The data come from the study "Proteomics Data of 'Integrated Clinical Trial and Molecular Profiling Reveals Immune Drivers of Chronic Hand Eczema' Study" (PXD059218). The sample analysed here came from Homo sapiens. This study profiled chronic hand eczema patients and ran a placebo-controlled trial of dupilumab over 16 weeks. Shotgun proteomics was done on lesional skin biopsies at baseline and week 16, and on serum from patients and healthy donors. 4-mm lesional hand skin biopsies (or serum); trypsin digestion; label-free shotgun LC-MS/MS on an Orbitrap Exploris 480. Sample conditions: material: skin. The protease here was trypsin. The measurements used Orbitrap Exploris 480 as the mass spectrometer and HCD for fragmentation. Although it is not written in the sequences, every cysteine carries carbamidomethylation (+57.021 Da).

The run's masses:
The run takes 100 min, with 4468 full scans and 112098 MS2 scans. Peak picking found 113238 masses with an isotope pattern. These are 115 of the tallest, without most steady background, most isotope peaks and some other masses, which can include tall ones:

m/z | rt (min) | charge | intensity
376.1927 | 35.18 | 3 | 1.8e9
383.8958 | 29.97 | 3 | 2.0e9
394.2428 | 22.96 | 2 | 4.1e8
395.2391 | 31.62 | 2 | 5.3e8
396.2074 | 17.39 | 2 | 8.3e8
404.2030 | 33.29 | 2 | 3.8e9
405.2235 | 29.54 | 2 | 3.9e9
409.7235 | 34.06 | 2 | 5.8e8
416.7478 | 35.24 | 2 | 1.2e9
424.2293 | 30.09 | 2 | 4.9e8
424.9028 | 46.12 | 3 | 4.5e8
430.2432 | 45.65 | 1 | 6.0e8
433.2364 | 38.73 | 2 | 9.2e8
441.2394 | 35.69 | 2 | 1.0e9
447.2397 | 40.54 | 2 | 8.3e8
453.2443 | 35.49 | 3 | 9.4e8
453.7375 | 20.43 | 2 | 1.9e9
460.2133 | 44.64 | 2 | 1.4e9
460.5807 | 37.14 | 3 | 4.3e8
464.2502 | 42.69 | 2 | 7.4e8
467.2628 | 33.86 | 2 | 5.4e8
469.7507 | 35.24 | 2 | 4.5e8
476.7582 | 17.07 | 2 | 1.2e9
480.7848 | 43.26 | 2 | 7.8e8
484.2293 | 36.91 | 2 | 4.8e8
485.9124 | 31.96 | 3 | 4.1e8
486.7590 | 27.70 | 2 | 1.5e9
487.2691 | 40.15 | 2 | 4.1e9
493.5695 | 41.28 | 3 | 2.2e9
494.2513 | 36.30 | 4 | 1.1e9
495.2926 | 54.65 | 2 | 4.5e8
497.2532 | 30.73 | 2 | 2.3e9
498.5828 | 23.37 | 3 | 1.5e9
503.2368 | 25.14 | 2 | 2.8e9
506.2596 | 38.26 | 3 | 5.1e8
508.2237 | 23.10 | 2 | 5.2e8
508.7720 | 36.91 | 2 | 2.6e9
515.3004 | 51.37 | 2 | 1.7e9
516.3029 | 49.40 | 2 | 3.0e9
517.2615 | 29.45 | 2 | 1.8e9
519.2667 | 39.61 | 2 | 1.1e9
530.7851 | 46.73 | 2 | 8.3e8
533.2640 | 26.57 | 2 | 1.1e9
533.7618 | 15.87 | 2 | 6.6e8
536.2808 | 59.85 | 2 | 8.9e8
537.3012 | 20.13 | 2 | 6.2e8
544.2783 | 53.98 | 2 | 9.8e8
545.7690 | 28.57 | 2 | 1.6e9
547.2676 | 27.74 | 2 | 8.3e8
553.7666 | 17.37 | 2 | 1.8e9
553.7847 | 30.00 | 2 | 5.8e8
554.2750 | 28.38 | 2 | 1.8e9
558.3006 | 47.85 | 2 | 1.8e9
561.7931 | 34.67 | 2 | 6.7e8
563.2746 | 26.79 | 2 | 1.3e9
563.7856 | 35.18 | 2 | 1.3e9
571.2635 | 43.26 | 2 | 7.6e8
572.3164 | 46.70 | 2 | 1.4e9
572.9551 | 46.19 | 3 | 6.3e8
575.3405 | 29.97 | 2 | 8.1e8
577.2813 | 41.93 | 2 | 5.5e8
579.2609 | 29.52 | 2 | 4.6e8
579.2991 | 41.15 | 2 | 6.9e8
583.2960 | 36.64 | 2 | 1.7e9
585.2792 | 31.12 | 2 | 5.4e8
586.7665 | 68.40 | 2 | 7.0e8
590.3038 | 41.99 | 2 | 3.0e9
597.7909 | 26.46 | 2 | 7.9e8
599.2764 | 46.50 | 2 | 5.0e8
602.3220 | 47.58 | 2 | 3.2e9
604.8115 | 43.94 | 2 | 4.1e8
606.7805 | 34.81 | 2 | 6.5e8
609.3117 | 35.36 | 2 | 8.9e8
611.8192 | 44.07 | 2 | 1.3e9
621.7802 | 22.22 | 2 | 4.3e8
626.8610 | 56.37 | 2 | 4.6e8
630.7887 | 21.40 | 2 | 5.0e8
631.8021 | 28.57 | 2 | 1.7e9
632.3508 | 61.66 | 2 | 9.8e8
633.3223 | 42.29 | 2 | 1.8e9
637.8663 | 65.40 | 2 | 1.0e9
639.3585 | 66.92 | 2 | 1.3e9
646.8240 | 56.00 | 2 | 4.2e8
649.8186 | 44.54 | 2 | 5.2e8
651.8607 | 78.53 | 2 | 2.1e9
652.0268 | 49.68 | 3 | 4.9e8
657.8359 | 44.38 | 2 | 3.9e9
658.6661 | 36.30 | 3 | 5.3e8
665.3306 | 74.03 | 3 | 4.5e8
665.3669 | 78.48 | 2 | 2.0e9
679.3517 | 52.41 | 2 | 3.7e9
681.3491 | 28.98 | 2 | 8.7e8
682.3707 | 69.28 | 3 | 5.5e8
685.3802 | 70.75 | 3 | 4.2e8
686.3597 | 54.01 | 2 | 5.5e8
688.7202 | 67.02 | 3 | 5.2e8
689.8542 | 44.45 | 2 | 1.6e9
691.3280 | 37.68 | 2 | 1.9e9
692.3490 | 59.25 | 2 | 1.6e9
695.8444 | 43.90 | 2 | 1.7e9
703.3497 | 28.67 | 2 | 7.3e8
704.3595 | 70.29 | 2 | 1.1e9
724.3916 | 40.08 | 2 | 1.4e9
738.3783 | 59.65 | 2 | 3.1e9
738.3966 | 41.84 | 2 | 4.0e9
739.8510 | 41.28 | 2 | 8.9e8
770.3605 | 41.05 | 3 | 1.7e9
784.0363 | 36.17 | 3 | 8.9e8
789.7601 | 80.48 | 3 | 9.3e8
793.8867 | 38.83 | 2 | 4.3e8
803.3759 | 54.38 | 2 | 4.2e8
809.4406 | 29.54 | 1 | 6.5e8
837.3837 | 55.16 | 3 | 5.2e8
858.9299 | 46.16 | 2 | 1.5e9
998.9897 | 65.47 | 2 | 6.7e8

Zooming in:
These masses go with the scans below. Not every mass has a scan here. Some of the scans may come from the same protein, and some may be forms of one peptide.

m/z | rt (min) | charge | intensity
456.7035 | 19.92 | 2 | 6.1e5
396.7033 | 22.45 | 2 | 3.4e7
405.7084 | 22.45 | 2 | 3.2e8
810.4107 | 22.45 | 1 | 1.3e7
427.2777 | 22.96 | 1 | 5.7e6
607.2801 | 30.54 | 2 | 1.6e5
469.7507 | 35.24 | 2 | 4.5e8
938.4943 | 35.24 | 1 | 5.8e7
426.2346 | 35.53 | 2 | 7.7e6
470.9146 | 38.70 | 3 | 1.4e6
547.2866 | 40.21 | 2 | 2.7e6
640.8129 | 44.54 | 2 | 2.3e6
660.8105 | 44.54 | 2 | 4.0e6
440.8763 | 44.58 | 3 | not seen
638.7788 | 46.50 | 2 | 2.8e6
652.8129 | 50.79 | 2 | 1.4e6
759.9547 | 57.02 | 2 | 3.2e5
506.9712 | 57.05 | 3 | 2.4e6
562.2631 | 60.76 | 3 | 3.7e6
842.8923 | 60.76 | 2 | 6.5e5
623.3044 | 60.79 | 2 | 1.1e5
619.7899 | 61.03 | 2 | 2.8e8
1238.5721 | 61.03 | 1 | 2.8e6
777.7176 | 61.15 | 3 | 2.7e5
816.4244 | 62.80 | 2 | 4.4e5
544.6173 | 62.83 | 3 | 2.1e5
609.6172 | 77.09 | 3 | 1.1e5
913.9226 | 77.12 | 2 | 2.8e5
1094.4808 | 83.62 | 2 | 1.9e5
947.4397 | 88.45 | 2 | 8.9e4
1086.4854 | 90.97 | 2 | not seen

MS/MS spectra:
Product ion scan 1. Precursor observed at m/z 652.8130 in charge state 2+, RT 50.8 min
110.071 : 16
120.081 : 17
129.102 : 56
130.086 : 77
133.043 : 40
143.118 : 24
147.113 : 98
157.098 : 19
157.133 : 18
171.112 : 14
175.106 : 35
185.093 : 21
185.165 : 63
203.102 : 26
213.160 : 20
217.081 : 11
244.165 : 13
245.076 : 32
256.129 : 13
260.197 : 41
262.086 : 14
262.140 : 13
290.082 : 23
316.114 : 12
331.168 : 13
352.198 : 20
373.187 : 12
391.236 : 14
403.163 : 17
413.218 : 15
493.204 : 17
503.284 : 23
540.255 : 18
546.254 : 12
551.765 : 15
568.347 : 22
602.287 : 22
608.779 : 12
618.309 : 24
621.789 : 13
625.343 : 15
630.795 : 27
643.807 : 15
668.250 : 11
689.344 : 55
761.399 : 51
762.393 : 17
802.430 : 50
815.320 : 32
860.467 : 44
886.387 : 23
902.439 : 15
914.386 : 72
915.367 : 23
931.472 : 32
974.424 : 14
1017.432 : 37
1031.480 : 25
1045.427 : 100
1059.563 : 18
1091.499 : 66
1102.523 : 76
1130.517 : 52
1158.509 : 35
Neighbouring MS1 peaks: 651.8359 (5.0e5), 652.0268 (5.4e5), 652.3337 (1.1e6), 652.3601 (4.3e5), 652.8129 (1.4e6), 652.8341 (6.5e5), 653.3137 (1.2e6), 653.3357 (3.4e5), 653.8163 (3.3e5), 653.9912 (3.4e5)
Possible peptides:
  TTAENEFVMLK and a sodium ion in place of a proton (+21.982 Da), position not fixed by the fragments [very likely]
From: Keratin, type II cytoskeletal 5 (KRT5, P13647) (or a close relative)
Assignments: {"y(1)": 147.11, "y(2)": 260.20, "y(3)": 391.24, "y(7)": 902.44, "y(8)": 1031.48, "y(9)": 1102.52, "y(9)^2": 551.77, "y(10)^2": 602.29, "b(2)": 203.10, "b(6)": 668.25, "b(7)": 815.32, "b(8)": 914.39, "b(9)": 1045.43, "b(10)": 1158.51, "y(1)-H2O": 129.10, "y(1)-NH3": 130.09, "b(2)-H2O": 185.09, "b(3)-H2O": 256.13, "a(2)": 175.11, "a(8)": 886.39, "a(9)": 1017.43, "a(10)": 1130.52, "p-H2O^2": 643.81, "imm. F": 120.08}

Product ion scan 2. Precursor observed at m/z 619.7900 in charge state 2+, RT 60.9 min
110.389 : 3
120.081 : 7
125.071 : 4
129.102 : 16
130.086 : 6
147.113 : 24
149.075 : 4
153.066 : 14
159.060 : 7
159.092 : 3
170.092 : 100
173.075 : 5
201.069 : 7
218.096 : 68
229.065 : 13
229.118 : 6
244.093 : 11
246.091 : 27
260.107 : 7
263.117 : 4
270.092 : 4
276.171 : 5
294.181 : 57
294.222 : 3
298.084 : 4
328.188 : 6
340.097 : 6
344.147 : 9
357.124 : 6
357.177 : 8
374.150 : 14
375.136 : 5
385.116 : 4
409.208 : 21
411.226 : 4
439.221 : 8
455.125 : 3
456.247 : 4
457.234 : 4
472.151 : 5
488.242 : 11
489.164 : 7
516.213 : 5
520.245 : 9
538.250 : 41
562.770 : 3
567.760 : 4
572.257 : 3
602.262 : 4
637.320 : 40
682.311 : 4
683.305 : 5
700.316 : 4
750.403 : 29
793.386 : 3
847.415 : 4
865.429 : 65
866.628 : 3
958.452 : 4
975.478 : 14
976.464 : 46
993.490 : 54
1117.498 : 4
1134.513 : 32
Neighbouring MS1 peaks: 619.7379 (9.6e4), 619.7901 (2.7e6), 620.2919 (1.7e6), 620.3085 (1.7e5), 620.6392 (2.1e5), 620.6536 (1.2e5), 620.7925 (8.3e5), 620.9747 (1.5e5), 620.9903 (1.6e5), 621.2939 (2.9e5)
Possible peptides:
  NMQDLVEDFK [near certain]
From: Keratin, type II cytoskeletal 5 (KRT5, P13647) (or a close relative)
Assignments: {"y(1)": 147.11, "y(2)": 294.18, "y(3)": 409.21, "y(4)": 538.25, "y(5)": 637.32, "y(6)": 750.40, "y(7)": 865.43, "y(8)": 993.49, "y(9)^2": 562.77, "b(2)": 246.09, "b(3)": 374.15, "b(5)": 602.26, "y(1)-H2O": 129.10, "y(1)-NH3": 130.09, "y(2)-H2O": 276.17, "y(4)-H2O": 520.25, "y(7)-H2O": 847.42, "y(8)-H2O": 975.48, "y(8)-NH3": 976.46, "y(8)-H2O^2": 488.24, "b(2)-NH3": 229.07, "b(3)-NH3": 357.12, "b(4)-NH3": 472.15, "a(2)": 218.10, "int(DL)": 229.12, "int(QD)": 244.09, "int(MQ)": 260.11, "int(DLV)": 328.19, "int(VED)": 344.15, "int(QDL)": 357.18, "int(MQD)": 375.14, "int(QDLV)": 456.25, "imm. F": 120.08}

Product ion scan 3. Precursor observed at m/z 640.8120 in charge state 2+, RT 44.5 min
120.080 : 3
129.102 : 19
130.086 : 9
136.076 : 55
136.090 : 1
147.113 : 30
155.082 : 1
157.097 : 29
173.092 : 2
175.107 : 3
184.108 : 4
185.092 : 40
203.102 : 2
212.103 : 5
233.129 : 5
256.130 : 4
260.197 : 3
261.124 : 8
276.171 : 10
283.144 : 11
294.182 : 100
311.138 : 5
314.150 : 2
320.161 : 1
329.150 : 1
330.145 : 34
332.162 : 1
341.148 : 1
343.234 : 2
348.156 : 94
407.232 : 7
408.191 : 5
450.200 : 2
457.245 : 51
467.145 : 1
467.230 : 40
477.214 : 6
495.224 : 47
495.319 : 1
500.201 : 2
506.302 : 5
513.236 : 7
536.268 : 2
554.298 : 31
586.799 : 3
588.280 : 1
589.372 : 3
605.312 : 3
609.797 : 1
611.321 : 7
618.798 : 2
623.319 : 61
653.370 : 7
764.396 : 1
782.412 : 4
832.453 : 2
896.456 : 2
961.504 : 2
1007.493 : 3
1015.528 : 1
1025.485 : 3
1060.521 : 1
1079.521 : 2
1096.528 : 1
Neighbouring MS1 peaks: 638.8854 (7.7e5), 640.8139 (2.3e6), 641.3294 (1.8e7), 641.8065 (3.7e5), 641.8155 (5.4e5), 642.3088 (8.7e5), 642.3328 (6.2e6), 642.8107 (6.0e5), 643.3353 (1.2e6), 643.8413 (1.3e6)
Possible peptides:
  T[Dehydrated]TAENEFVM[Oxidation]LK [toss-up]
  TT[Dehydrated]AENEFVM[Oxidation]LK [toss-up]
From: Keratin, type II cytoskeletal 5 (KRT5, P13647) (or a close relative)
Assignments (top candidate): {"y(1)": 147.11, "y(2)": 260.20, "y(3)": 407.23, "y(4)": 506.30, "y(5)": 653.37, "y(6)": 782.41, "y(7)": 896.46, "y(9)": 1096.53, "b(2)": 185.09, "b(3)": 256.13, "y(1)-H2O": 129.10, "y(1)-NH3": 130.09, "y(3)-CH4SO": 343.23, "y(5)-CH4SO": 589.37, "y(6)-H2O": 764.40, "y(7)-CH4SO": 832.45, "y(8)-CH4SO": 961.50, "y(8)-H2O": 1007.49, "a(2)": 157.10, "imm. F": 120.08}

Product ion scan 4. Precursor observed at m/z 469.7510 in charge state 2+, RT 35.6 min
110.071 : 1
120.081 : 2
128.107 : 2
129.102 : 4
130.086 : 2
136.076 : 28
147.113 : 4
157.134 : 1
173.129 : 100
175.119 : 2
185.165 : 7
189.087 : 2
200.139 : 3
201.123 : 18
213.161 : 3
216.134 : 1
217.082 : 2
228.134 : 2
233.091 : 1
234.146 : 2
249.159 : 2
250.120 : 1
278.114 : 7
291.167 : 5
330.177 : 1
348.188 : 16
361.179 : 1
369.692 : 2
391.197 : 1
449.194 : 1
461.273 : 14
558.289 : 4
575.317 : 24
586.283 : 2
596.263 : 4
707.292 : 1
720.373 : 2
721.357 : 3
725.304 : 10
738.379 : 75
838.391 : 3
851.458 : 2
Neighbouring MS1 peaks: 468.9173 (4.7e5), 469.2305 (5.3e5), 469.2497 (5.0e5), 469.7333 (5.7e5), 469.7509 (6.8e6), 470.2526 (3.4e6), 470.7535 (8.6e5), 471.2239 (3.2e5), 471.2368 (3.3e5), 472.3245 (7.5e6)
Possible peptides:
  SLYNLGGSK [near certain]
From: Keratin, type II cytoskeletal 5 (KRT5, P13647) (or a close relative)
Assignments: {"y(1)": 147.11, "y(2)": 234.15, "y(3)": 291.17, "y(4)": 348.19, "y(5)": 461.27, "y(6)": 575.32, "y(7)": 738.38, "y(7)^2": 369.69, "y(8)": 851.46, "b(2)": 201.12, "y(1)-H2O": 129.10, "y(1)-NH3": 130.09, "y(2)-H2O": 216.13, "y(4)-H2O": 330.18, "y(6)-NH3": 558.29, "y(7)-H2O": 720.37, "y(7)-NH3": 721.36, "y(7)-NH3^2": 361.18, "a(2)": 173.13, "int(NL-CO)": 200.14, "int(NL)": 228.13, "int(YN-CO)": 250.12, "int(YN)": 278.11, "int(LYN)": 391.20, "imm. Y": 136.08}

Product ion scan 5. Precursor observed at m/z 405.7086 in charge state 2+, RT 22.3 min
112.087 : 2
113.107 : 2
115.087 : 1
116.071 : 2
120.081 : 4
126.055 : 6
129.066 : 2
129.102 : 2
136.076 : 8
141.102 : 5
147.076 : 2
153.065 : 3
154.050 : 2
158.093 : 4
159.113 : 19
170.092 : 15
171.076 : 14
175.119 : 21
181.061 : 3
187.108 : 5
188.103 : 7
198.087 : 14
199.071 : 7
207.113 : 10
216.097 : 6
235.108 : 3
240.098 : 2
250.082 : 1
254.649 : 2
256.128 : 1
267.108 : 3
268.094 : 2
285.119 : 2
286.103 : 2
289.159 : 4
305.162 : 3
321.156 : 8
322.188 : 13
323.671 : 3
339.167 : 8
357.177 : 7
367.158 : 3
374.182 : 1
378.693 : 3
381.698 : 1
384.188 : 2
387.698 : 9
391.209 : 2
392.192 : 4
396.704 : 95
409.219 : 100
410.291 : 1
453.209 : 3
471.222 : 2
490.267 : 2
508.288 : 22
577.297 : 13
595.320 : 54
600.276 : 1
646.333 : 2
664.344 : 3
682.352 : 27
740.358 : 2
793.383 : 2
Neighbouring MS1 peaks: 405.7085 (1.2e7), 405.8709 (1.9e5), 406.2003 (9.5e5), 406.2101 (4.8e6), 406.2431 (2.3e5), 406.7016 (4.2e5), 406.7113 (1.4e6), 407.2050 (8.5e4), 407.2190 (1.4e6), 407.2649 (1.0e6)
Possible peptides:
  QSSVSFR [near certain]
From: Keratin, type II cytoskeletal 5 (KRT5, P13647) (or a close relative)
Assignments: {"y(1)": 175.12, "y(2)": 322.19, "y(3)": 409.22, "y(4)": 508.29, "y(4)^2": 254.65, "y(5)": 595.32, "y(6)": 682.35, "b(2)": 216.10, "y(1)-NH3": 158.09, "y(2)-NH3": 305.16, "y(3)-H2O": 391.21, "y(3)-NH3": 392.19, "y(5)-H2O^2": 289.16, "y(6)-H2O": 664.34, "b(2)-H2O": 198.09, "b(2)-NH3": 199.07, "b(3)-H2O": 285.12, "b(3)-NH3": 286.10, "b(4)-H2O": 384.19, "b(5)-H2O": 471.22, "a(2)": 188.10, "p-H2O^2": 396.70, "int(SV-CO)": 159.11, "int(SV)": 187.11, "int(SF-CO)": 207.11, "int(SF)": 235.11, "imm. R-NH3": 112.09, "imm. F": 120.08}

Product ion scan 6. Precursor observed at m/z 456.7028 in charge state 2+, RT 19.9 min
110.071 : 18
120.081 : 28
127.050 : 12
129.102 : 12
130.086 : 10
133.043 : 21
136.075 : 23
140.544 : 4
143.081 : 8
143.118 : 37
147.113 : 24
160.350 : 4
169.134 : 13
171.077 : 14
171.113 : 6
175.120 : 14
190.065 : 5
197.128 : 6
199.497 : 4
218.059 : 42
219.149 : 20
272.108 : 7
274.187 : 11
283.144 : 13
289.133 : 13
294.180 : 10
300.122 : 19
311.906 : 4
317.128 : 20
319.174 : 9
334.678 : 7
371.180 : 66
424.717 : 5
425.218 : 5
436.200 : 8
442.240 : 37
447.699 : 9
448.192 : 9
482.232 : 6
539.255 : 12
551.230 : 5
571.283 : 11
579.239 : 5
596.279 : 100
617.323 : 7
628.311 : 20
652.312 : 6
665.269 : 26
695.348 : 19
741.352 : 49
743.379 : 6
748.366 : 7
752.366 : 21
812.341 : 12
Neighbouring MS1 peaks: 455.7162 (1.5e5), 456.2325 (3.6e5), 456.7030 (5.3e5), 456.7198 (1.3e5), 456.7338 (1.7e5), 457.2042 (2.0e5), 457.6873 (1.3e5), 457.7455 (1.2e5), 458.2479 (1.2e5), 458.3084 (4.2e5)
Possible peptides:
  CGVGGYGSR [near certain]
From: Keratin, type II cytoskeletal 5 (KRT5, P13647) (or a close relative)
Assignments: {"y(1)": 175.12, "y(3)": 319.17, "y(4)": 482.23, "y(5)": 539.26, "y(6)": 596.28, "y(7)": 695.35, "y(8)": 752.37, "b(2)": 218.06, "b(3)": 317.13, "a(1)": 133.04, "a(2)": 190.07, "a(3)": 289.13, "p-H2O^2": 447.70, "p-NH3^2": 448.19, "imm. Y": 136.08}

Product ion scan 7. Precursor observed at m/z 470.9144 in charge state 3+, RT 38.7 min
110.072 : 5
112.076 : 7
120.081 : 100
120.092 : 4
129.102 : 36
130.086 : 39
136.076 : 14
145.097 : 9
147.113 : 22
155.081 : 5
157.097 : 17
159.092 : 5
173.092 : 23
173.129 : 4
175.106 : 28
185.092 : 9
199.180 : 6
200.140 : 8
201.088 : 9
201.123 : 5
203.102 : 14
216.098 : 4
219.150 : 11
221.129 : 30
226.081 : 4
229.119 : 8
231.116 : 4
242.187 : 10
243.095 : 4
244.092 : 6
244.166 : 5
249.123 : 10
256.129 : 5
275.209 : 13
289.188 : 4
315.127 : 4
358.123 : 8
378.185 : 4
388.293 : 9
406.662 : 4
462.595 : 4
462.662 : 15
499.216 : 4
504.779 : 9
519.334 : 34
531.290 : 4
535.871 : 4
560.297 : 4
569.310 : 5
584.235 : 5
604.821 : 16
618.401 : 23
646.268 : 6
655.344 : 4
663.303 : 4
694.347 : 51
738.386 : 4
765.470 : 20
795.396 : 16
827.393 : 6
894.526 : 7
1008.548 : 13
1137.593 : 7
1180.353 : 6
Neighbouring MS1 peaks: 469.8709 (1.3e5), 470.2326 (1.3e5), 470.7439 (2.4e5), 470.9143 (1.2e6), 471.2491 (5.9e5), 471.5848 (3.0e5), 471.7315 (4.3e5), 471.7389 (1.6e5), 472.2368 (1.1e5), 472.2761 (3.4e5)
Relative to scan 1, the neutral mass is about 106.11 Da heavier. The peaks in common include scan 1's b(2) and y(1). Moved by the same mass, divided by the ion's charge: scan 1's y(7) to 1008.55 (y(8) here), y(8) to 1137.59 (y(9) here), y(9)^2 to 604.82 (y(10)^2 here), y(10)^2 to 655.34 (y(11)^2 here).
Possible peptides:
  TTAENEFVMLKK [near certain]
From: Keratin, type II cytoskeletal 5 (KRT5, P13647) (or a close relative)
Assignments: {"y(1)": 147.11, "y(2)": 275.21, "y(3)": 388.29, "y(4)": 519.33, "y(5)": 618.40, "y(6)": 765.47, "y(7)": 894.53, "y(8)": 1008.55, "y(8)^2": 504.78, "y(9)": 1137.59, "y(9)^2": 569.31, "y(10)^2": 604.82, "y(11)^2": 655.34, "b(2)": 203.10, "b(6)": 646.27, "y(1)-H2O": 129.10, "y(1)-NH3": 130.09, "y(9)-H2O^2": 560.30, "b(2)-H2O": 185.09, "b(3)-H2O": 256.13, "b(5)-H2O": 499.22, "a(2)": 175.11, "int(TA-CO)": 145.10, "int(TA-H2O)": 155.08, "int(TA)": 173.09, "int(AE)": 201.09, "int(EN-CO)": 216.10, "int(EN-H2O)": 226.08, "int(VM)": 231.12, "int(LK)": 242.19, "int(EN)": 244.09, "int(AEN)": 315.13, "int(FVM)": 378.19, "imm. F": 120.08}

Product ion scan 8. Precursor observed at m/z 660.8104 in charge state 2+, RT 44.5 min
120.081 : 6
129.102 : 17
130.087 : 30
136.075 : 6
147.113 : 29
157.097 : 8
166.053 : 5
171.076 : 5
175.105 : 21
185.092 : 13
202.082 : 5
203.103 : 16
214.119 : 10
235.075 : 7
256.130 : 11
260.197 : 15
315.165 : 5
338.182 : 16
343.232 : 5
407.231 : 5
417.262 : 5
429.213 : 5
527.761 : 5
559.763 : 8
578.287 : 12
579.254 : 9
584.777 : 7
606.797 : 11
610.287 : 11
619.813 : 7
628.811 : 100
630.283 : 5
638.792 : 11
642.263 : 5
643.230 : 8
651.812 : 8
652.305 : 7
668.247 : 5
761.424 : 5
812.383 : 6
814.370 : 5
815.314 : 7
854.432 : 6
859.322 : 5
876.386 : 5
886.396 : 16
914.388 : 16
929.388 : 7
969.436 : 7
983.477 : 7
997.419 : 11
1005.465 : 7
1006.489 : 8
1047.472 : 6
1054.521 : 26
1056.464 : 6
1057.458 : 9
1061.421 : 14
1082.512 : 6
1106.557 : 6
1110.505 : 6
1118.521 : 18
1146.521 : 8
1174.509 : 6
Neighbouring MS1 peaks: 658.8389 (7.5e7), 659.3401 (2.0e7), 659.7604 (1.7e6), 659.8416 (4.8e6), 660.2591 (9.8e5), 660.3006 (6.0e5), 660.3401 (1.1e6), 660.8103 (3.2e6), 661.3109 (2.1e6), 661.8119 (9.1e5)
Relative to scan 1, the neutral mass is about 15.99 Da heavier. The peaks in common include that scan's b(2), b(6), b(7), b(8), y(1) and y(2). Shifted by that mass: scan 1's b(9) to 1061.42, b(10) to 1174.51, y(3) to 407.23, y(8) to 1047.47, y(9) to 1118.52.
Possible peptides:
  TTAENEFVM[Oxidation]LK and a sodium ion in place of a proton (+21.982 Da), position not fixed by the fragments [very likely]
From: Keratin, type II cytoskeletal 5 (KRT5, P13647) (or a close relative)
Assignments: {"y(1)": 147.11, "y(2)": 260.20, "y(3)": 407.23, "y(8)": 1047.47, "y(9)": 1118.52, "y(9)^2": 559.76, "y(10)^2": 610.29, "b(2)": 203.10, "b(6)": 668.25, "b(7)": 815.31, "b(8)": 914.39, "b(9)": 1061.42, "b(10)": 1174.51, "y(1)-H2O": 129.10, "y(1)-NH3": 130.09, "y(3)-CH4SO": 343.23, "y(8)-CH4SO": 983.48, "y(9)-CH4SO": 1054.52, "y(9)-CH4SO^2": 527.76, "y(10)-CH4SO^2": 578.29, "b(2)-H2O": 185.09, "b(3)-H2O": 256.13, "b(9)-CH4SO": 997.42, "b(10)-CH4SO": 1110.51, "a(2)": 175.11, "a(8)": 886.40, "p-CH4SO^2": 628.81, "p-H2O^2": 651.81, "imm. F": 120.08}

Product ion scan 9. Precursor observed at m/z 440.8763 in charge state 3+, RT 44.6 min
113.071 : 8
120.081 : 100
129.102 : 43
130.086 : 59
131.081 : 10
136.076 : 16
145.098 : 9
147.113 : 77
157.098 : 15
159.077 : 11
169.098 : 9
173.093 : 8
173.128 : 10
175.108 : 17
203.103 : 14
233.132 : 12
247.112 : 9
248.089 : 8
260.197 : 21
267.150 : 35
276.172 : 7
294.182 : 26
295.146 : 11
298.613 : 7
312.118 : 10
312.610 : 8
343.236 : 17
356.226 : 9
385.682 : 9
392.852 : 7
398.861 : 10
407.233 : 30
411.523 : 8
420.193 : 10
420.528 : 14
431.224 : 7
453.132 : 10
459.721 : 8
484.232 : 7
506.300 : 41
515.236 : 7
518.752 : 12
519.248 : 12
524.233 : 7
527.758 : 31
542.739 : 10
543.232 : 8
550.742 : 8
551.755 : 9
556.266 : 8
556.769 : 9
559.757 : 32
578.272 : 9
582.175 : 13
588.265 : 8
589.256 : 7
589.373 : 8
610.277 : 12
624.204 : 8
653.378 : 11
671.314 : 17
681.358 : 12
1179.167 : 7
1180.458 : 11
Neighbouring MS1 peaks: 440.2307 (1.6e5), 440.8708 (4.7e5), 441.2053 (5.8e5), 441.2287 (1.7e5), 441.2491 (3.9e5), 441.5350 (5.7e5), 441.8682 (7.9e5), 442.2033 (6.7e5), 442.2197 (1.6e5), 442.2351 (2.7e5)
The same neutral mass as scan 8, at another charge and at about the same time. Shared peaks include scan 8's b(2), y(1), y(2), y(3), y(9)^2 and y(10)^2.
Possible peptides:
  TTAENEFVM[Oxidation]LK with a sodium ion in place of a proton (+21.982 Da); the site is not settled [very likely]
From: Keratin, type II cytoskeletal 5 (KRT5, P13647) (or a close relative)
Assignments: {"y(1)": 147.11, "y(2)": 260.20, "y(3)": 407.23, "y(4)": 506.30, "y(5)": 653.38, "y(7)^2": 459.72, "y(9)^2": 559.76, "y(10)^2": 610.28, "b(2)": 203.10, "y(1)-H2O": 129.10, "y(1)-NH3": 130.09, "y(3)-CH4SO": 343.24, "y(5)-CH4SO": 589.37, "y(8)-H2O^2": 515.24, "a(2)": 175.11, "int(TA-CO)": 145.10, "int(TA)": 173.09, "int(VM[Oxidation])": 247.11, "imm. F": 120.08}

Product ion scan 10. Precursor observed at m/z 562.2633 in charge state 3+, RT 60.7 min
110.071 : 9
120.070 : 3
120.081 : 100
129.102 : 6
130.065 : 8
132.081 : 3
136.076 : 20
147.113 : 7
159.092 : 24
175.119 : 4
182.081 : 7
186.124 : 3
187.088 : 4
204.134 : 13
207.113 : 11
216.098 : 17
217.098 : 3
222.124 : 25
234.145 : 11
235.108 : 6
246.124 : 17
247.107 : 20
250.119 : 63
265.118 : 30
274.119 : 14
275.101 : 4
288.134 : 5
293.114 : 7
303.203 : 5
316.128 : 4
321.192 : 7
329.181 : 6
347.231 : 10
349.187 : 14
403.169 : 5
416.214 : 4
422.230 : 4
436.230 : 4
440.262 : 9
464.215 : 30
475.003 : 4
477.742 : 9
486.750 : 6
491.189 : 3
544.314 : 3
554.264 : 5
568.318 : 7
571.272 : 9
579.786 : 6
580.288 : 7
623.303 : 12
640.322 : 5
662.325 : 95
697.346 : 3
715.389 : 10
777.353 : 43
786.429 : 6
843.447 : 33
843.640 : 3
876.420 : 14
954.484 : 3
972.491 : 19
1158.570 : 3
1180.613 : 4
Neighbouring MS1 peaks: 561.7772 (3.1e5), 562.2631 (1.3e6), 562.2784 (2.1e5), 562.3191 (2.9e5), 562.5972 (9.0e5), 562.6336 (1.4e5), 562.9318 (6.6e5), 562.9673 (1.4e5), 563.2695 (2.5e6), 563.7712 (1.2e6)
Possible peptides:
  EYFSWEGAFQHVGK [near certain]
From: Elongation factor 1-gamma (EEF1G, P26641)
Assignments: {"y(1)": 147.11, "y(2)": 204.13, "y(3)": 303.20, "y(4)": 440.26, "y(5)": 568.32, "y(6)": 715.39, "y(7)": 786.43, "y(8)": 843.45, "y(8)^2": 422.23, "y(9)": 972.49, "y(9)^2": 486.75, "y(10)": 1158.57, "y(10)^2": 579.79, "y(11)^2": 623.30, "b(2)": 293.11, "y(1)-H2O": 129.10, "y(2)-H2O": 186.12, "y(9)-H2O": 954.48, "y(9)-H2O^2": 477.74, "y(10)-NH3^2": 571.27, "b(2)-H2O": 275.10, "a(2)": 265.12, "int(FS-CO)": 207.11, "int(FS-H2O)": 217.10, "int(FS)": 235.11, "int(SW-CO)": 246.12, "int(SW)": 274.12, "int(WE-CO)": 288.13, "int(WE)": 316.13, "imm. H": 110.07, "imm. F": 120.08, "imm. Y": 136.08, "imm. W": 159.09, "y(10)^2+i": 580.29}

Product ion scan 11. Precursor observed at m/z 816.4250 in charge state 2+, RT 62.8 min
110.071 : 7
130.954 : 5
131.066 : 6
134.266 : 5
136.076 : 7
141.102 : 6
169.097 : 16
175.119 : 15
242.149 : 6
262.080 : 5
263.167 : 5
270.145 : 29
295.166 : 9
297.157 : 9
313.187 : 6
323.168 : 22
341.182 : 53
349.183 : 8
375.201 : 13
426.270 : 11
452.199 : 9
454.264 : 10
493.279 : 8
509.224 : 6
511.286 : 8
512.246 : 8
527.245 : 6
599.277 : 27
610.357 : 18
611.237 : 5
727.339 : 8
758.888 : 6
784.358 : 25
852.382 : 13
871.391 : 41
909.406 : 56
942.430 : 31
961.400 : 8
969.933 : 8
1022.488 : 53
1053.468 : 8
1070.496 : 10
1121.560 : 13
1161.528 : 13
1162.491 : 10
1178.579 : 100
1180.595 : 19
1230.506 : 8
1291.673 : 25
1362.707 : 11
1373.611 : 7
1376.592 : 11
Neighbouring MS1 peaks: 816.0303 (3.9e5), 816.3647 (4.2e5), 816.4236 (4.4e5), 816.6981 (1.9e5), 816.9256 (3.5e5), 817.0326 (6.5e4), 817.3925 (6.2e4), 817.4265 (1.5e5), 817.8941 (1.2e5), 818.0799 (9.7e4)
Possible peptides:
  PATAIGVIGNFTDAER [near certain]
From: Kinesin-1 heavy chain (KIF5B, P33176)
Assignments: {"y(1)": 175.12, "y(3)": 375.20, "y(7)": 852.38, "y(8)": 909.41, "y(9)": 1022.49, "y(10)": 1121.56, "y(11)": 1178.58, "y(12)": 1291.67, "y(13)": 1362.71, "b(2)": 169.10, "b(3)": 270.15, "b(4)": 341.18, "b(5)": 454.26, "b(6)": 511.29, "b(7)": 610.36, "y(15)-H2O^2": 758.89, "b(4)-H2O": 323.17, "b(6)-H2O": 493.28, "a(2)": 141.10, "a(3)": 242.15, "a(4)": 313.19, "a(5)": 426.27}

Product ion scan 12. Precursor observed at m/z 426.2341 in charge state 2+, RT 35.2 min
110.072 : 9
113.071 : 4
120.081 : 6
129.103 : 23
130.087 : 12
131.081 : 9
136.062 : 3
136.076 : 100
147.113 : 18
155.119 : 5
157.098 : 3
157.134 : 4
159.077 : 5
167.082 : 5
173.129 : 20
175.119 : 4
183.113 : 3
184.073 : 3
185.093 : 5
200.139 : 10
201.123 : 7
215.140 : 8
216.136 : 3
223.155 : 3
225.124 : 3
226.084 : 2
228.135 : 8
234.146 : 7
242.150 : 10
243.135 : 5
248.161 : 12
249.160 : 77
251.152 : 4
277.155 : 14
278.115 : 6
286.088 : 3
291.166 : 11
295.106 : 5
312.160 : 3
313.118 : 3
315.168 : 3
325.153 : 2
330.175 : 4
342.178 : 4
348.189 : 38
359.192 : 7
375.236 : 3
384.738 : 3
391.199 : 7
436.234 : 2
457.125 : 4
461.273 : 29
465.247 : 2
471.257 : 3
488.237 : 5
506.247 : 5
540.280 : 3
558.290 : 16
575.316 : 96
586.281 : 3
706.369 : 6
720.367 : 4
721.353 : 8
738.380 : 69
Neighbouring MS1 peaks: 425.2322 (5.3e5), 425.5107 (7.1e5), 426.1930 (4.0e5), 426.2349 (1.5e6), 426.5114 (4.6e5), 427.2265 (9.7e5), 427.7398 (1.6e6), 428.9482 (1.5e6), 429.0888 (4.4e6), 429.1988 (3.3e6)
Relative to scan 4, this peptide measures about 87.03 Da lighter. Shared peaks include scan 4's y(1), y(2), y(3), y(4), y(5), y(6) and y(7).
Possible peptides:
  LYNLGGSK [near certain]
From: Keratin, type II cytoskeletal 5 (KRT5, P13647) (or a close relative)
Assignments: {"y(1)": 147.11, "y(2)": 234.15, "y(3)": 291.17, "y(4)": 348.19, "y(5)": 461.27, "y(6)": 575.32, "y(7)": 738.38, "b(2)": 277.16, "b(3)": 391.20, "y(1)-H2O": 129.10, "y(1)-NH3": 130.09, "y(2)-H2O": 216.14, "y(4)-H2O": 330.18, "y(6)-NH3": 558.29, "y(7)-H2O": 720.37, "y(7)-NH3": 721.35, "a(2)": 249.16, "int(NL-CO)": 200.14, "int(NL)": 228.14, "int(YN)": 278.12, "int(LGGS)": 315.17, "int(NLGG)": 342.18, "imm. Y": 136.08}

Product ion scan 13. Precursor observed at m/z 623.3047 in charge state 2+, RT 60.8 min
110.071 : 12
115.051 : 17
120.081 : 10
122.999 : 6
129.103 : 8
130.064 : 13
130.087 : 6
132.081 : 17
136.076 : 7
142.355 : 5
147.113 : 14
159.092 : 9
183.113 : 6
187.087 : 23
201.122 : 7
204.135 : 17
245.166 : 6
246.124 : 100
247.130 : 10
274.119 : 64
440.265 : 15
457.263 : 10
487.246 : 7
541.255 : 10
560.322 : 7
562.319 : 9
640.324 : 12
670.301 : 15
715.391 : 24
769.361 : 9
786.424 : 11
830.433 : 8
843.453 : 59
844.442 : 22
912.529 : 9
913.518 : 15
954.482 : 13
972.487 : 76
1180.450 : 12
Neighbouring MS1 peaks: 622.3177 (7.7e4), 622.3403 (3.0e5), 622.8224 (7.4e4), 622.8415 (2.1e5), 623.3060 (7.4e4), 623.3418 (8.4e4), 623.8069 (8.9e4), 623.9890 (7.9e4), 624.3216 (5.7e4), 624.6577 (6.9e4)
Relative to scan 10, this peptide measures about 439.17 Da lighter. The peaks in common include scan 10's y(1), y(2), y(4), y(6), y(7), y(8) and y(9).
Possible peptides:
  SWEGAFQHVGK [near certain]
From: Elongation factor 1-gamma (EEF1G, P26641)
Assignments: {"y(1)": 147.11, "y(2)": 204.14, "y(4)": 440.27, "y(6)": 715.39, "y(7)": 786.42, "y(8)": 843.45, "y(9)": 972.49, "b(2)": 274.12, "y(1)-H2O": 129.10, "y(1)-NH3": 130.09, "y(9)-H2O": 954.48, "b(10)-H2O^2": 541.26, "a(2)": 246.12, "imm. H": 110.07, "imm. F": 120.08, "imm. W": 159.09}

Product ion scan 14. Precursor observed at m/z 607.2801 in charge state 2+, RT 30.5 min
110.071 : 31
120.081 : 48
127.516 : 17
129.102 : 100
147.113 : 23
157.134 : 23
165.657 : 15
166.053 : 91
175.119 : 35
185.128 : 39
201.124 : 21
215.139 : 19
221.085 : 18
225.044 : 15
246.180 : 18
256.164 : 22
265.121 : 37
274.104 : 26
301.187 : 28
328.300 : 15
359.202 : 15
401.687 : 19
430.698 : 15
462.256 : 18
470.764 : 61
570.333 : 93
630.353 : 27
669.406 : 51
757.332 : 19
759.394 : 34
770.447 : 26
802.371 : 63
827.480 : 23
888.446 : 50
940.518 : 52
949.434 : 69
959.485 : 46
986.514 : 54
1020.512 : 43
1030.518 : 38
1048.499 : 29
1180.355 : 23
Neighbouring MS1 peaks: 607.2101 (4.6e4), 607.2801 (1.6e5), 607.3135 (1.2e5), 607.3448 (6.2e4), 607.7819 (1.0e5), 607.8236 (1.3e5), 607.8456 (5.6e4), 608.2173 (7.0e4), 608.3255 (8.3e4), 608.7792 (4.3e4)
Possible peptides:
  RTTAENEFVM[Oxidation] [likely]
From: Keratin, type II cytoskeletal 5 (KRT5, P13647) (or a close relative), if the peptide is right
Assignments: {"y(1)": 166.05, "y(2)": 265.12, "b(3)": 359.20, "b(7)": 802.37, "b(7)^2": 401.69, "b(8)": 949.43, "b(9)": 1048.50, "y(2)-CH4SO": 201.12, "a(9)": 1020.51, "imm. F": 120.08}

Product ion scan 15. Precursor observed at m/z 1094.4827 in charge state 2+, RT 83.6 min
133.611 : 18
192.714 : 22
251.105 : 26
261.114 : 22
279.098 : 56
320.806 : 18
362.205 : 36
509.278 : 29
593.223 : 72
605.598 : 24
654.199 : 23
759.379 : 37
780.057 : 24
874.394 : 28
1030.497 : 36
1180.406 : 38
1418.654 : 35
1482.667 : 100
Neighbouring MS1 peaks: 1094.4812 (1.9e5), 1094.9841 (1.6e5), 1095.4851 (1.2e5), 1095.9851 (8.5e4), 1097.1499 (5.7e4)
Possible peptides:
  DYADGAISM[Oxidation]NFLDSYFSQK [very likely]
From: Desmoglein-3 (DSG3, P32926)
Assignments: {"y(3)": 362.21, "y(4)": 509.28, "y(6)": 759.38, "y(7)": 874.39, "y(12)": 1482.67, "b(2)": 279.10, "b(6)": 593.22, "a(2)": 251.11}

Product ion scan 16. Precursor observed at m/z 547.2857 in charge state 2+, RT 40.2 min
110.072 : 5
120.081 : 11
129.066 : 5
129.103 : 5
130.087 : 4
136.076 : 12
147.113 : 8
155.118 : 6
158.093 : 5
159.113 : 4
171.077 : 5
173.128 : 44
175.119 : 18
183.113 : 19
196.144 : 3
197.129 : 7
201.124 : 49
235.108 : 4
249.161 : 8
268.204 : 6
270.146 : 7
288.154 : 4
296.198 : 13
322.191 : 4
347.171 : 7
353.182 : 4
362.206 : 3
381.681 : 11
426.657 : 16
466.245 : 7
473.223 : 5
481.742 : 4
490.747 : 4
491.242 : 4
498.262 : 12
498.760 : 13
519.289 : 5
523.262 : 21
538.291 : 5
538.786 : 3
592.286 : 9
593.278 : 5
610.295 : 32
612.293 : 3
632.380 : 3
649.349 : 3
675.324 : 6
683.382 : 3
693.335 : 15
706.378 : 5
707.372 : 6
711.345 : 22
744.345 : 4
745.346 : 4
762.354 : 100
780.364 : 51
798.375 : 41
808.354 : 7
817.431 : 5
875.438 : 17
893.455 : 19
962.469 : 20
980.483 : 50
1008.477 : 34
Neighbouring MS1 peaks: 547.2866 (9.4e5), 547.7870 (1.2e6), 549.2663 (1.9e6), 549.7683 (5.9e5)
Possible peptides:
  ISIST[Dehydrated]SGGSFR [likely]
  ISIS[Dehydrated]TSGGSFR [long shot]
From: Keratin, type II cytoskeletal 5 (KRT5, P13647) (or a close relative)
Assignments (top candidate): {"y(1)": 175.12, "y(2)": 322.19, "y(4)": 466.25, "y(5)": 523.26, "y(6)": 610.30, "y(7)": 693.34, "y(7)^2": 347.17, "y(8)": 780.36, "y(9)": 893.46, "y(10)": 980.48, "y(10)^2": 490.75, "b(2)": 201.12, "y(1)-NH3": 158.09, "y(6)-H2O": 592.29, "y(6)-NH3": 593.28, "y(7)-H2O": 675.32, "y(8)-H2O": 762.35, "y(8)-H2O^2": 381.68, "y(9)-H2O": 875.44, "y(10)-H2O": 962.47, "y(10)-H2O^2": 481.74, "b(2)-H2O": 183.11, "b(3)-H2O": 296.20, "a(2)": 173.13, "p-H2O^2": 538.29, "int(ST[Dehydrated])": 171.08, "int(SF)": 235.11, "int(SIS-H2O)": 270.15, "int(SIS)": 288.15, "imm. F": 120.08}

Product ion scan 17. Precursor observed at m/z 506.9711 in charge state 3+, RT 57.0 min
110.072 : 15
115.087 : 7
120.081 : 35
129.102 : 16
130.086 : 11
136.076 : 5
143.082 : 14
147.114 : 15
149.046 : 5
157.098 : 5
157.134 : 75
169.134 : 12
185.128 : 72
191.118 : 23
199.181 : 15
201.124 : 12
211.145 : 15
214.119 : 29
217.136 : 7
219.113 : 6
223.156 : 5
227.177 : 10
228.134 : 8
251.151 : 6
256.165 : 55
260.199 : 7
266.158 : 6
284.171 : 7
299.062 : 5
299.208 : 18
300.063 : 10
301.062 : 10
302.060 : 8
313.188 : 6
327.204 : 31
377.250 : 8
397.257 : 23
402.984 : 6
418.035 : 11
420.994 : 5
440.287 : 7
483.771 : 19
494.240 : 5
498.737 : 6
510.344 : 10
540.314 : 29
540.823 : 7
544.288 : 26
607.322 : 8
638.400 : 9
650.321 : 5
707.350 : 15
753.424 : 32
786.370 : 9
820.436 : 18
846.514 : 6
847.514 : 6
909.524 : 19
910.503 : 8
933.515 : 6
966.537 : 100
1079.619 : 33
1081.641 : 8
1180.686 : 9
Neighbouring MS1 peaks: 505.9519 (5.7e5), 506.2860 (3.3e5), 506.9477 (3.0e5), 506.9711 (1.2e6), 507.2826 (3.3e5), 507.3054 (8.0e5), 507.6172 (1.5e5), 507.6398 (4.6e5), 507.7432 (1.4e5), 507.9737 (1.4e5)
Possible peptides:
  LAAAILGGVDQIHIK [near certain]
From: rRNA 2'-O-methyltransferase fibrillarin (FBL, P22087) (or a close relative)
Assignments: {"y(1)": 147.11, "y(2)": 260.20, "y(3)": 397.26, "y(4)": 510.34, "y(5)": 638.40, "y(6)": 753.42, "y(8)": 909.52, "y(9)": 966.54, "y(9)^2": 483.77, "y(10)": 1079.62, "y(10)^2": 540.31, "b(2)": 185.13, "b(3)": 256.17, "b(4)": 327.20, "b(5)": 440.29, "y(1)-H2O": 129.10, "y(1)-NH3": 130.09, "a(2)": 157.13, "a(4)": 299.21, "int(AA-CO)": 115.09, "int(AA)": 143.08, "int(GV)": 157.10, "int(IL-CO)": 199.18, "int(AAA)": 214.12, "int(IH-CO)": 223.16, "int(IL)": 227.18, "int(LGG)": 228.13, "int(IH)": 251.15, "int(DQIH)": 494.24, "imm. H": 110.07}

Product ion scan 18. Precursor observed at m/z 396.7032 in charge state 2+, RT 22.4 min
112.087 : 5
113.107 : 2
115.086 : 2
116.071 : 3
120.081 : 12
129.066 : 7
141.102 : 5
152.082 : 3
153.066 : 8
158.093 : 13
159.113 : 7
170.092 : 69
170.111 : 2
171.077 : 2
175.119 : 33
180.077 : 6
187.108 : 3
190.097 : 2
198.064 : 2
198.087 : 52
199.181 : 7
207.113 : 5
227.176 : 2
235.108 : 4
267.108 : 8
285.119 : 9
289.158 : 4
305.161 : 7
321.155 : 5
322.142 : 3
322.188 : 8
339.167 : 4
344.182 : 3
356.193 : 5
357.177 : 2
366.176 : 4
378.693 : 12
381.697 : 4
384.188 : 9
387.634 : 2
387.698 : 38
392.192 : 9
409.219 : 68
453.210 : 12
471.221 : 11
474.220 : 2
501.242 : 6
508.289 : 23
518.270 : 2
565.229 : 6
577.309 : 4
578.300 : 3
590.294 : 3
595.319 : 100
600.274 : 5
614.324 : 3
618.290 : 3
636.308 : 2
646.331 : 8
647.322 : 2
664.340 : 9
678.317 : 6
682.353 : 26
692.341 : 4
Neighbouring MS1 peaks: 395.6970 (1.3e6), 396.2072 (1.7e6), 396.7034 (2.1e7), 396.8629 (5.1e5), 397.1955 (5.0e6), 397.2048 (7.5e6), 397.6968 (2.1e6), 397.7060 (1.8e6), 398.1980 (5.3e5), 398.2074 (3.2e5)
Relative to scan 5, the neutral mass is about 18.01 Da lighter. The peaks in common include scan 5's y(1), y(2), y(3), y(4) and y(5). Moved by the same mass: that scan's b(2) to 198.09, y(6) to 664.34.
Possible peptides:
  QS[Dehydrated]SVSFR [very likely]
From: Keratin, type II cytoskeletal 5 (KRT5, P13647) (or a close relative)
Assignments: {"y(1)": 175.12, "y(2)": 322.19, "y(3)": 409.22, "y(4)": 508.29, "y(5)": 595.32, "y(6)": 664.34, "b(2)": 198.09, "b(3)": 285.12, "b(4)": 384.19, "b(5)": 471.22, "b(6)": 618.29, "y(1)-NH3": 158.09, "y(2)-NH3": 305.16, "y(3)-NH3": 392.19, "y(5)-H2O": 577.31, "y(5)-H2O^2": 289.16, "y(6)-H2O": 646.33, "b(2)-H2O": 180.08, "b(3)-H2O": 267.11, "b(4)-H2O": 366.18, "b(5)-H2O": 453.21, "b(6)-H2O": 600.27, "a(2)": 170.09, "a(4)": 356.19, "a(6)": 590.29, "p-H2O^2": 387.70, "int(SV-CO)": 159.11, "int(SV)": 187.11, "int(SF-CO)": 207.11, "int(SF)": 235.11, "imm. R-NH3": 112.09, "imm. F": 120.08}

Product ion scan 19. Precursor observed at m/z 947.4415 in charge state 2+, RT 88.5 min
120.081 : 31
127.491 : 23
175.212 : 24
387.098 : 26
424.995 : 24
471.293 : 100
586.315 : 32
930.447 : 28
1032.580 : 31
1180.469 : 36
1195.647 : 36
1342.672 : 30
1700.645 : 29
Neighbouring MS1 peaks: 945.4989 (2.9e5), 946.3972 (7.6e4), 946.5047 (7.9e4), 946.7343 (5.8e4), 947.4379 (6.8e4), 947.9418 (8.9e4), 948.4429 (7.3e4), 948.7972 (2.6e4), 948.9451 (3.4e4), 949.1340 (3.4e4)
Possible peptides:
  EDCFFYSLVFDPVQK [very likely]
From: Metastasis-associated protein MTA2 (MTA2, O94776)
Assignments: {"y(4)": 471.29, "y(5)": 586.32, "y(9)": 1032.58, "y(10)": 1195.65, "b(3)-H2O": 387.10, "imm. F": 120.08}

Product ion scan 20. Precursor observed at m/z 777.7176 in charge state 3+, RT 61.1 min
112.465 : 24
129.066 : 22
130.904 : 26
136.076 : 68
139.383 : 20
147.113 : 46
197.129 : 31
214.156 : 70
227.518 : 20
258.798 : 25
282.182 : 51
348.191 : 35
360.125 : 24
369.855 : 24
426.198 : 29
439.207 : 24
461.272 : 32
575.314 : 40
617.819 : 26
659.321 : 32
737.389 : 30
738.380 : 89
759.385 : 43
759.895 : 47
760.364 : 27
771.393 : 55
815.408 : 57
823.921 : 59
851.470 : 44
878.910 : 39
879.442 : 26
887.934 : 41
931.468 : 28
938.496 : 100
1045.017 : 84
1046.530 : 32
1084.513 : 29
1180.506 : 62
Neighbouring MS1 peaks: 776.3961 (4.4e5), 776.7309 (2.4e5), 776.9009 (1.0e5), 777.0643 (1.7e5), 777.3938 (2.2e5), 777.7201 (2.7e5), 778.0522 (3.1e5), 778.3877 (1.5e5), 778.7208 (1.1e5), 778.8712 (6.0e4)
Possible peptides:
  VSLAGACGVGGYGSRSLYNLGGSK isolated at M+1 [likely]
  VSLAGACGVGGYGSRSLYN[Deamidated]LGGSK [long shot]
From: Keratin, type II cytoskeletal 5 (KRT5, P13647) (or a close relative)
Assignments (top candidate): {"y(1)": 147.11, "y(4)": 348.19, "y(5)": 461.27, "y(6)": 575.31, "y(7)": 738.38, "y(8)": 851.47, "y(9)": 938.50, "b(7)": 659.32, "b(9)": 815.41, "b(3)-H2O": 282.18, "p-H2O^3": 771.39, "int(AG)": 129.07, "imm. Y": 136.08}

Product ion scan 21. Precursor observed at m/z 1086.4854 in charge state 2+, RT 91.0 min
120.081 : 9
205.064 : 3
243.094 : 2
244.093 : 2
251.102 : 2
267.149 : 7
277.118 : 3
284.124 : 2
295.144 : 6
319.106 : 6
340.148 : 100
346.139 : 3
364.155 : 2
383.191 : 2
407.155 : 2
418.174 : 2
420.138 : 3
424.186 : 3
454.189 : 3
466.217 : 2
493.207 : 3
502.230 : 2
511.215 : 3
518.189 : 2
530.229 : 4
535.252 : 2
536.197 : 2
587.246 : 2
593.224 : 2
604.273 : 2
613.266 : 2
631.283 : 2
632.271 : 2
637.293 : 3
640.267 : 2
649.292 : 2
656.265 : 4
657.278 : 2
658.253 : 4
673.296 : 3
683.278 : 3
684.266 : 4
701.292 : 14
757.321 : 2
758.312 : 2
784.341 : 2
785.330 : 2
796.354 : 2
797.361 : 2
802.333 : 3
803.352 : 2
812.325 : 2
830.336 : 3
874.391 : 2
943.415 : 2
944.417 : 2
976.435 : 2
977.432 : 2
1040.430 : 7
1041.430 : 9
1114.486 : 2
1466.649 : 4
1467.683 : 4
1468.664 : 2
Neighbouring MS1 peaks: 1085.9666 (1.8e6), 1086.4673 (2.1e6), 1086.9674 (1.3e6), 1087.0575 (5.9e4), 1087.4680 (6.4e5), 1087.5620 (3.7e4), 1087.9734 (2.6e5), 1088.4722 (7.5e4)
Compared with scan 15, the neutral mass is about 15.99 Da lighter. The peaks in common include that scan's b(6) and y(7). Moved by the same mass: that scan's y(12) to 1466.65.
Possible peptides:
  DYADGAISMNFLDSYFSQK [toss-up]
From: Desmoglein-3 (DSG3, P32926), if the peptide is right
Assignments: {"y(7)": 874.39, "y(12)": 1466.65, "b(6)": 593.22, "a(2)": 251.10, "imm. F": 120.08}

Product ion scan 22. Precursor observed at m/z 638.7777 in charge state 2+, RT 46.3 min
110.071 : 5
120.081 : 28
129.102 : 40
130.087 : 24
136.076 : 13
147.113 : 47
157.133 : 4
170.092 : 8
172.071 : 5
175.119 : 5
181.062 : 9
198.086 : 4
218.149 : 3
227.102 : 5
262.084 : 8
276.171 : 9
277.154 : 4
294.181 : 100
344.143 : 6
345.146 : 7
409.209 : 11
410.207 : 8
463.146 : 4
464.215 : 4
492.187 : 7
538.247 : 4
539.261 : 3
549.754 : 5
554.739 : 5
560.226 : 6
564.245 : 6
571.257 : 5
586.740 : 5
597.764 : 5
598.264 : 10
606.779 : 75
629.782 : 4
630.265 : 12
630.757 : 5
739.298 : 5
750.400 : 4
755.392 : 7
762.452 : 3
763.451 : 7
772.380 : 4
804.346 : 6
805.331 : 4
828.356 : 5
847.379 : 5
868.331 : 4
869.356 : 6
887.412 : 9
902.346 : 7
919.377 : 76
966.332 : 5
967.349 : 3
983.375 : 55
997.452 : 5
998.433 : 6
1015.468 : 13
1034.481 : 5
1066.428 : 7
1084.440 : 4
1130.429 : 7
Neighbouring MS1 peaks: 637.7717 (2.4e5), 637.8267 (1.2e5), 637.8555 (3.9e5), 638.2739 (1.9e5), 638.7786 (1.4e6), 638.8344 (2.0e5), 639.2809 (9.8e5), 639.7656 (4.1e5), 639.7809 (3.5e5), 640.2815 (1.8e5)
Relative to scan 2, the neutral mass is about 37.98 Da heavier. The peaks in common include that scan's y(1), y(2), y(3), y(4) and y(6).
Possible peptides:
  NM[Oxidation]QDLVEDFK and a sodium ion in place of a proton (+21.982 Da), position not fixed by the fragments [very likely]
From: Keratin, type II cytoskeletal 5 (KRT5, P13647) (or a close relative)
Assignments: {"y(1)": 147.11, "y(2)": 294.18, "y(3)": 409.21, "y(4)": 538.25, "y(6)": 750.40, "y(7)": 887.41, "y(8)": 1015.47, "b(2)": 262.08, "b(6)": 739.30, "b(7)": 868.33, "b(8)": 983.38, "b(9)": 1130.43, "y(1)-H2O": 129.10, "y(1)-NH3": 130.09, "y(2)-H2O": 276.17, "y(2)-NH3": 277.15, "y(8)-H2O": 997.45, "y(8)-NH3": 998.43, "b(2)-CH4SO": 198.09, "b(7)-CH4SO": 804.35, "b(8)-CH4SO": 919.38, "b(8)-NH3": 966.33, "p-CH4SO^2": 606.78, "p-H2O^2": 629.78, "p-NH3^2": 630.27, "int(VED)": 344.14, "imm. F": 120.08}

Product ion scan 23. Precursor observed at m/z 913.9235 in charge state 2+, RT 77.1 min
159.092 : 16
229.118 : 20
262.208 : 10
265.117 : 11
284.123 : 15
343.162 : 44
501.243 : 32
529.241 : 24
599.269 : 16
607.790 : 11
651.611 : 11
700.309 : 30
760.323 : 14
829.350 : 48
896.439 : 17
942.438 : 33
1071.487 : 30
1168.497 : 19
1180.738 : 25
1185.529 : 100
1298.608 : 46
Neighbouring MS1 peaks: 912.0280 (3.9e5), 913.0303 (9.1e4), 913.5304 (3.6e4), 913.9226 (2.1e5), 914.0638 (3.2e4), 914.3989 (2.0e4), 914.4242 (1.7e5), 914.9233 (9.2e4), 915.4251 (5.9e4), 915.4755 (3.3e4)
Possible peptides:
  LDNWLNELETYCTR [near certain]
From: Ras-related protein Rab-18 (RAB18, Q9NP72)
Assignments: {"y(4)": 599.27, "y(5)": 700.31, "y(6)": 829.35, "y(7)": 942.44, "y(8)": 1071.49, "y(9)": 1185.53, "y(10)": 1298.61, "b(2)": 229.12, "b(3)": 343.16, "b(4)": 529.24, "y(9)-NH3": 1168.50, "a(4)": 501.24, "int(TY)": 265.12, "imm. W": 159.09}

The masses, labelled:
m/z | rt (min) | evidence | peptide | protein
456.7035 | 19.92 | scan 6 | CGVGGYGSR | KRT5 (or a close relative)
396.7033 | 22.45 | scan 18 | QS[Dehydrated]SVSFR | KRT5 (or a close relative)
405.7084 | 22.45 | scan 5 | QSSVSFR | KRT5 (or a close relative)
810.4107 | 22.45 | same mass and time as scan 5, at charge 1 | QSSVSFR | KRT5 (or a close relative)
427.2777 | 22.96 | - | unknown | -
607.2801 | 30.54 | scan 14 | RTTAENEFVM[Oxidation] (uncertain) | KRT5 (or a close relative), if the peptide is right
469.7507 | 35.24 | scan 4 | SLYNLGGSK | KRT5 (or a close relative)
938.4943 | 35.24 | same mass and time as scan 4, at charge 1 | SLYNLGGSK | KRT5 (or a close relative)
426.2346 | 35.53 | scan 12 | LYNLGGSK | KRT5 (or a close relative)
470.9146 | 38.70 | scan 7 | TTAENEFVMLKK | KRT5 (or a close relative)
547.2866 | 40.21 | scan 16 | ISIST[Dehydrated]SGGSFR (site uncertain) | KRT5 (or a close relative)
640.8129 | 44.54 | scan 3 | T[Dehydrated]TAENEFVM[Oxidation]LK (site uncertain) | KRT5 (or a close relative)
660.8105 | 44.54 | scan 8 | TTAENEFVM[Oxidation]LK with a sodium ion in place of a proton (+21.982 Da) (unlocalised) | KRT5 (or a close relative)
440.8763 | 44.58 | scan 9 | TTAENEFVM[Oxidation]LK plus a sodium ion in place of a proton (+21.982 Da), site not determined | KRT5 (or a close relative)
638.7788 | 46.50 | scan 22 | NM[Oxidation]QDLVEDFK with a sodium ion in place of a proton (+21.982 Da); the site is not settled | KRT5 (or a close relative)
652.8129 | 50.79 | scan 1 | TTAENEFVMLK with a sodium ion in place of a proton (+21.982 Da) (unlocalised) | KRT5 (or a close relative)
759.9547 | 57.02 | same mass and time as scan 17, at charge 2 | LAAAILGGVDQIHIK | FBL (or a close relative)
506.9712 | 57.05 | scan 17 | LAAAILGGVDQIHIK | FBL (or a close relative)
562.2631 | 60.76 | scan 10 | EYFSWEGAFQHVGK | EEF1G
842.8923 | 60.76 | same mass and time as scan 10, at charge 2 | EYFSWEGAFQHVGK | EEF1G
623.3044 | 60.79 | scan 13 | SWEGAFQHVGK | EEF1G
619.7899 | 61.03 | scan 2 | NMQDLVEDFK | KRT5 (or a close relative)
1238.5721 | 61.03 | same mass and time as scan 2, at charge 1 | NMQDLVEDFK | KRT5 (or a close relative)
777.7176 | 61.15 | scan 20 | VSLAGACGVGGYGSRSLYNLGGSK isolated at M+1 (uncertain) | KRT5 (or a close relative)
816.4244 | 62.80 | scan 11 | PATAIGVIGNFTDAER | KIF5B
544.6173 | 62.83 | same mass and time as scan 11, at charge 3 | PATAIGVIGNFTDAER | KIF5B
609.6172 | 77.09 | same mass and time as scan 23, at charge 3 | LDNWLNELETYCTR | RAB18
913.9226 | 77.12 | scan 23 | LDNWLNELETYCTR | RAB18
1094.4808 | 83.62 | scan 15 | DYADGAISM[Oxidation]NFLDSYFSQK | DSG3
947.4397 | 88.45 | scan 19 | EDCFFYSLVFDPVQK | MTA2
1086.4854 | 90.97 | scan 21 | DYADGAISMNFLDSYFSQK (uncertain) | DSG3, if the peptide is right

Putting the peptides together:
- Scans 1, 2, 3, 4, 5, 6, 7, 8, 9, 12, 16, 18, 20 and 22: 9 peptides of Keratin, type II cytoskeletal 5 (KRT5, P13647). These scans cover residues 4-10, 49-72, 74-84, 246-255 and 266-277 of its 590 residues. Scan 14 may belong here too.
- Scans 10 and 13: 2 peptides of Elongation factor 1-gamma (EEF1G, P26641). These scans cover residues 415-428 of its 437 residues.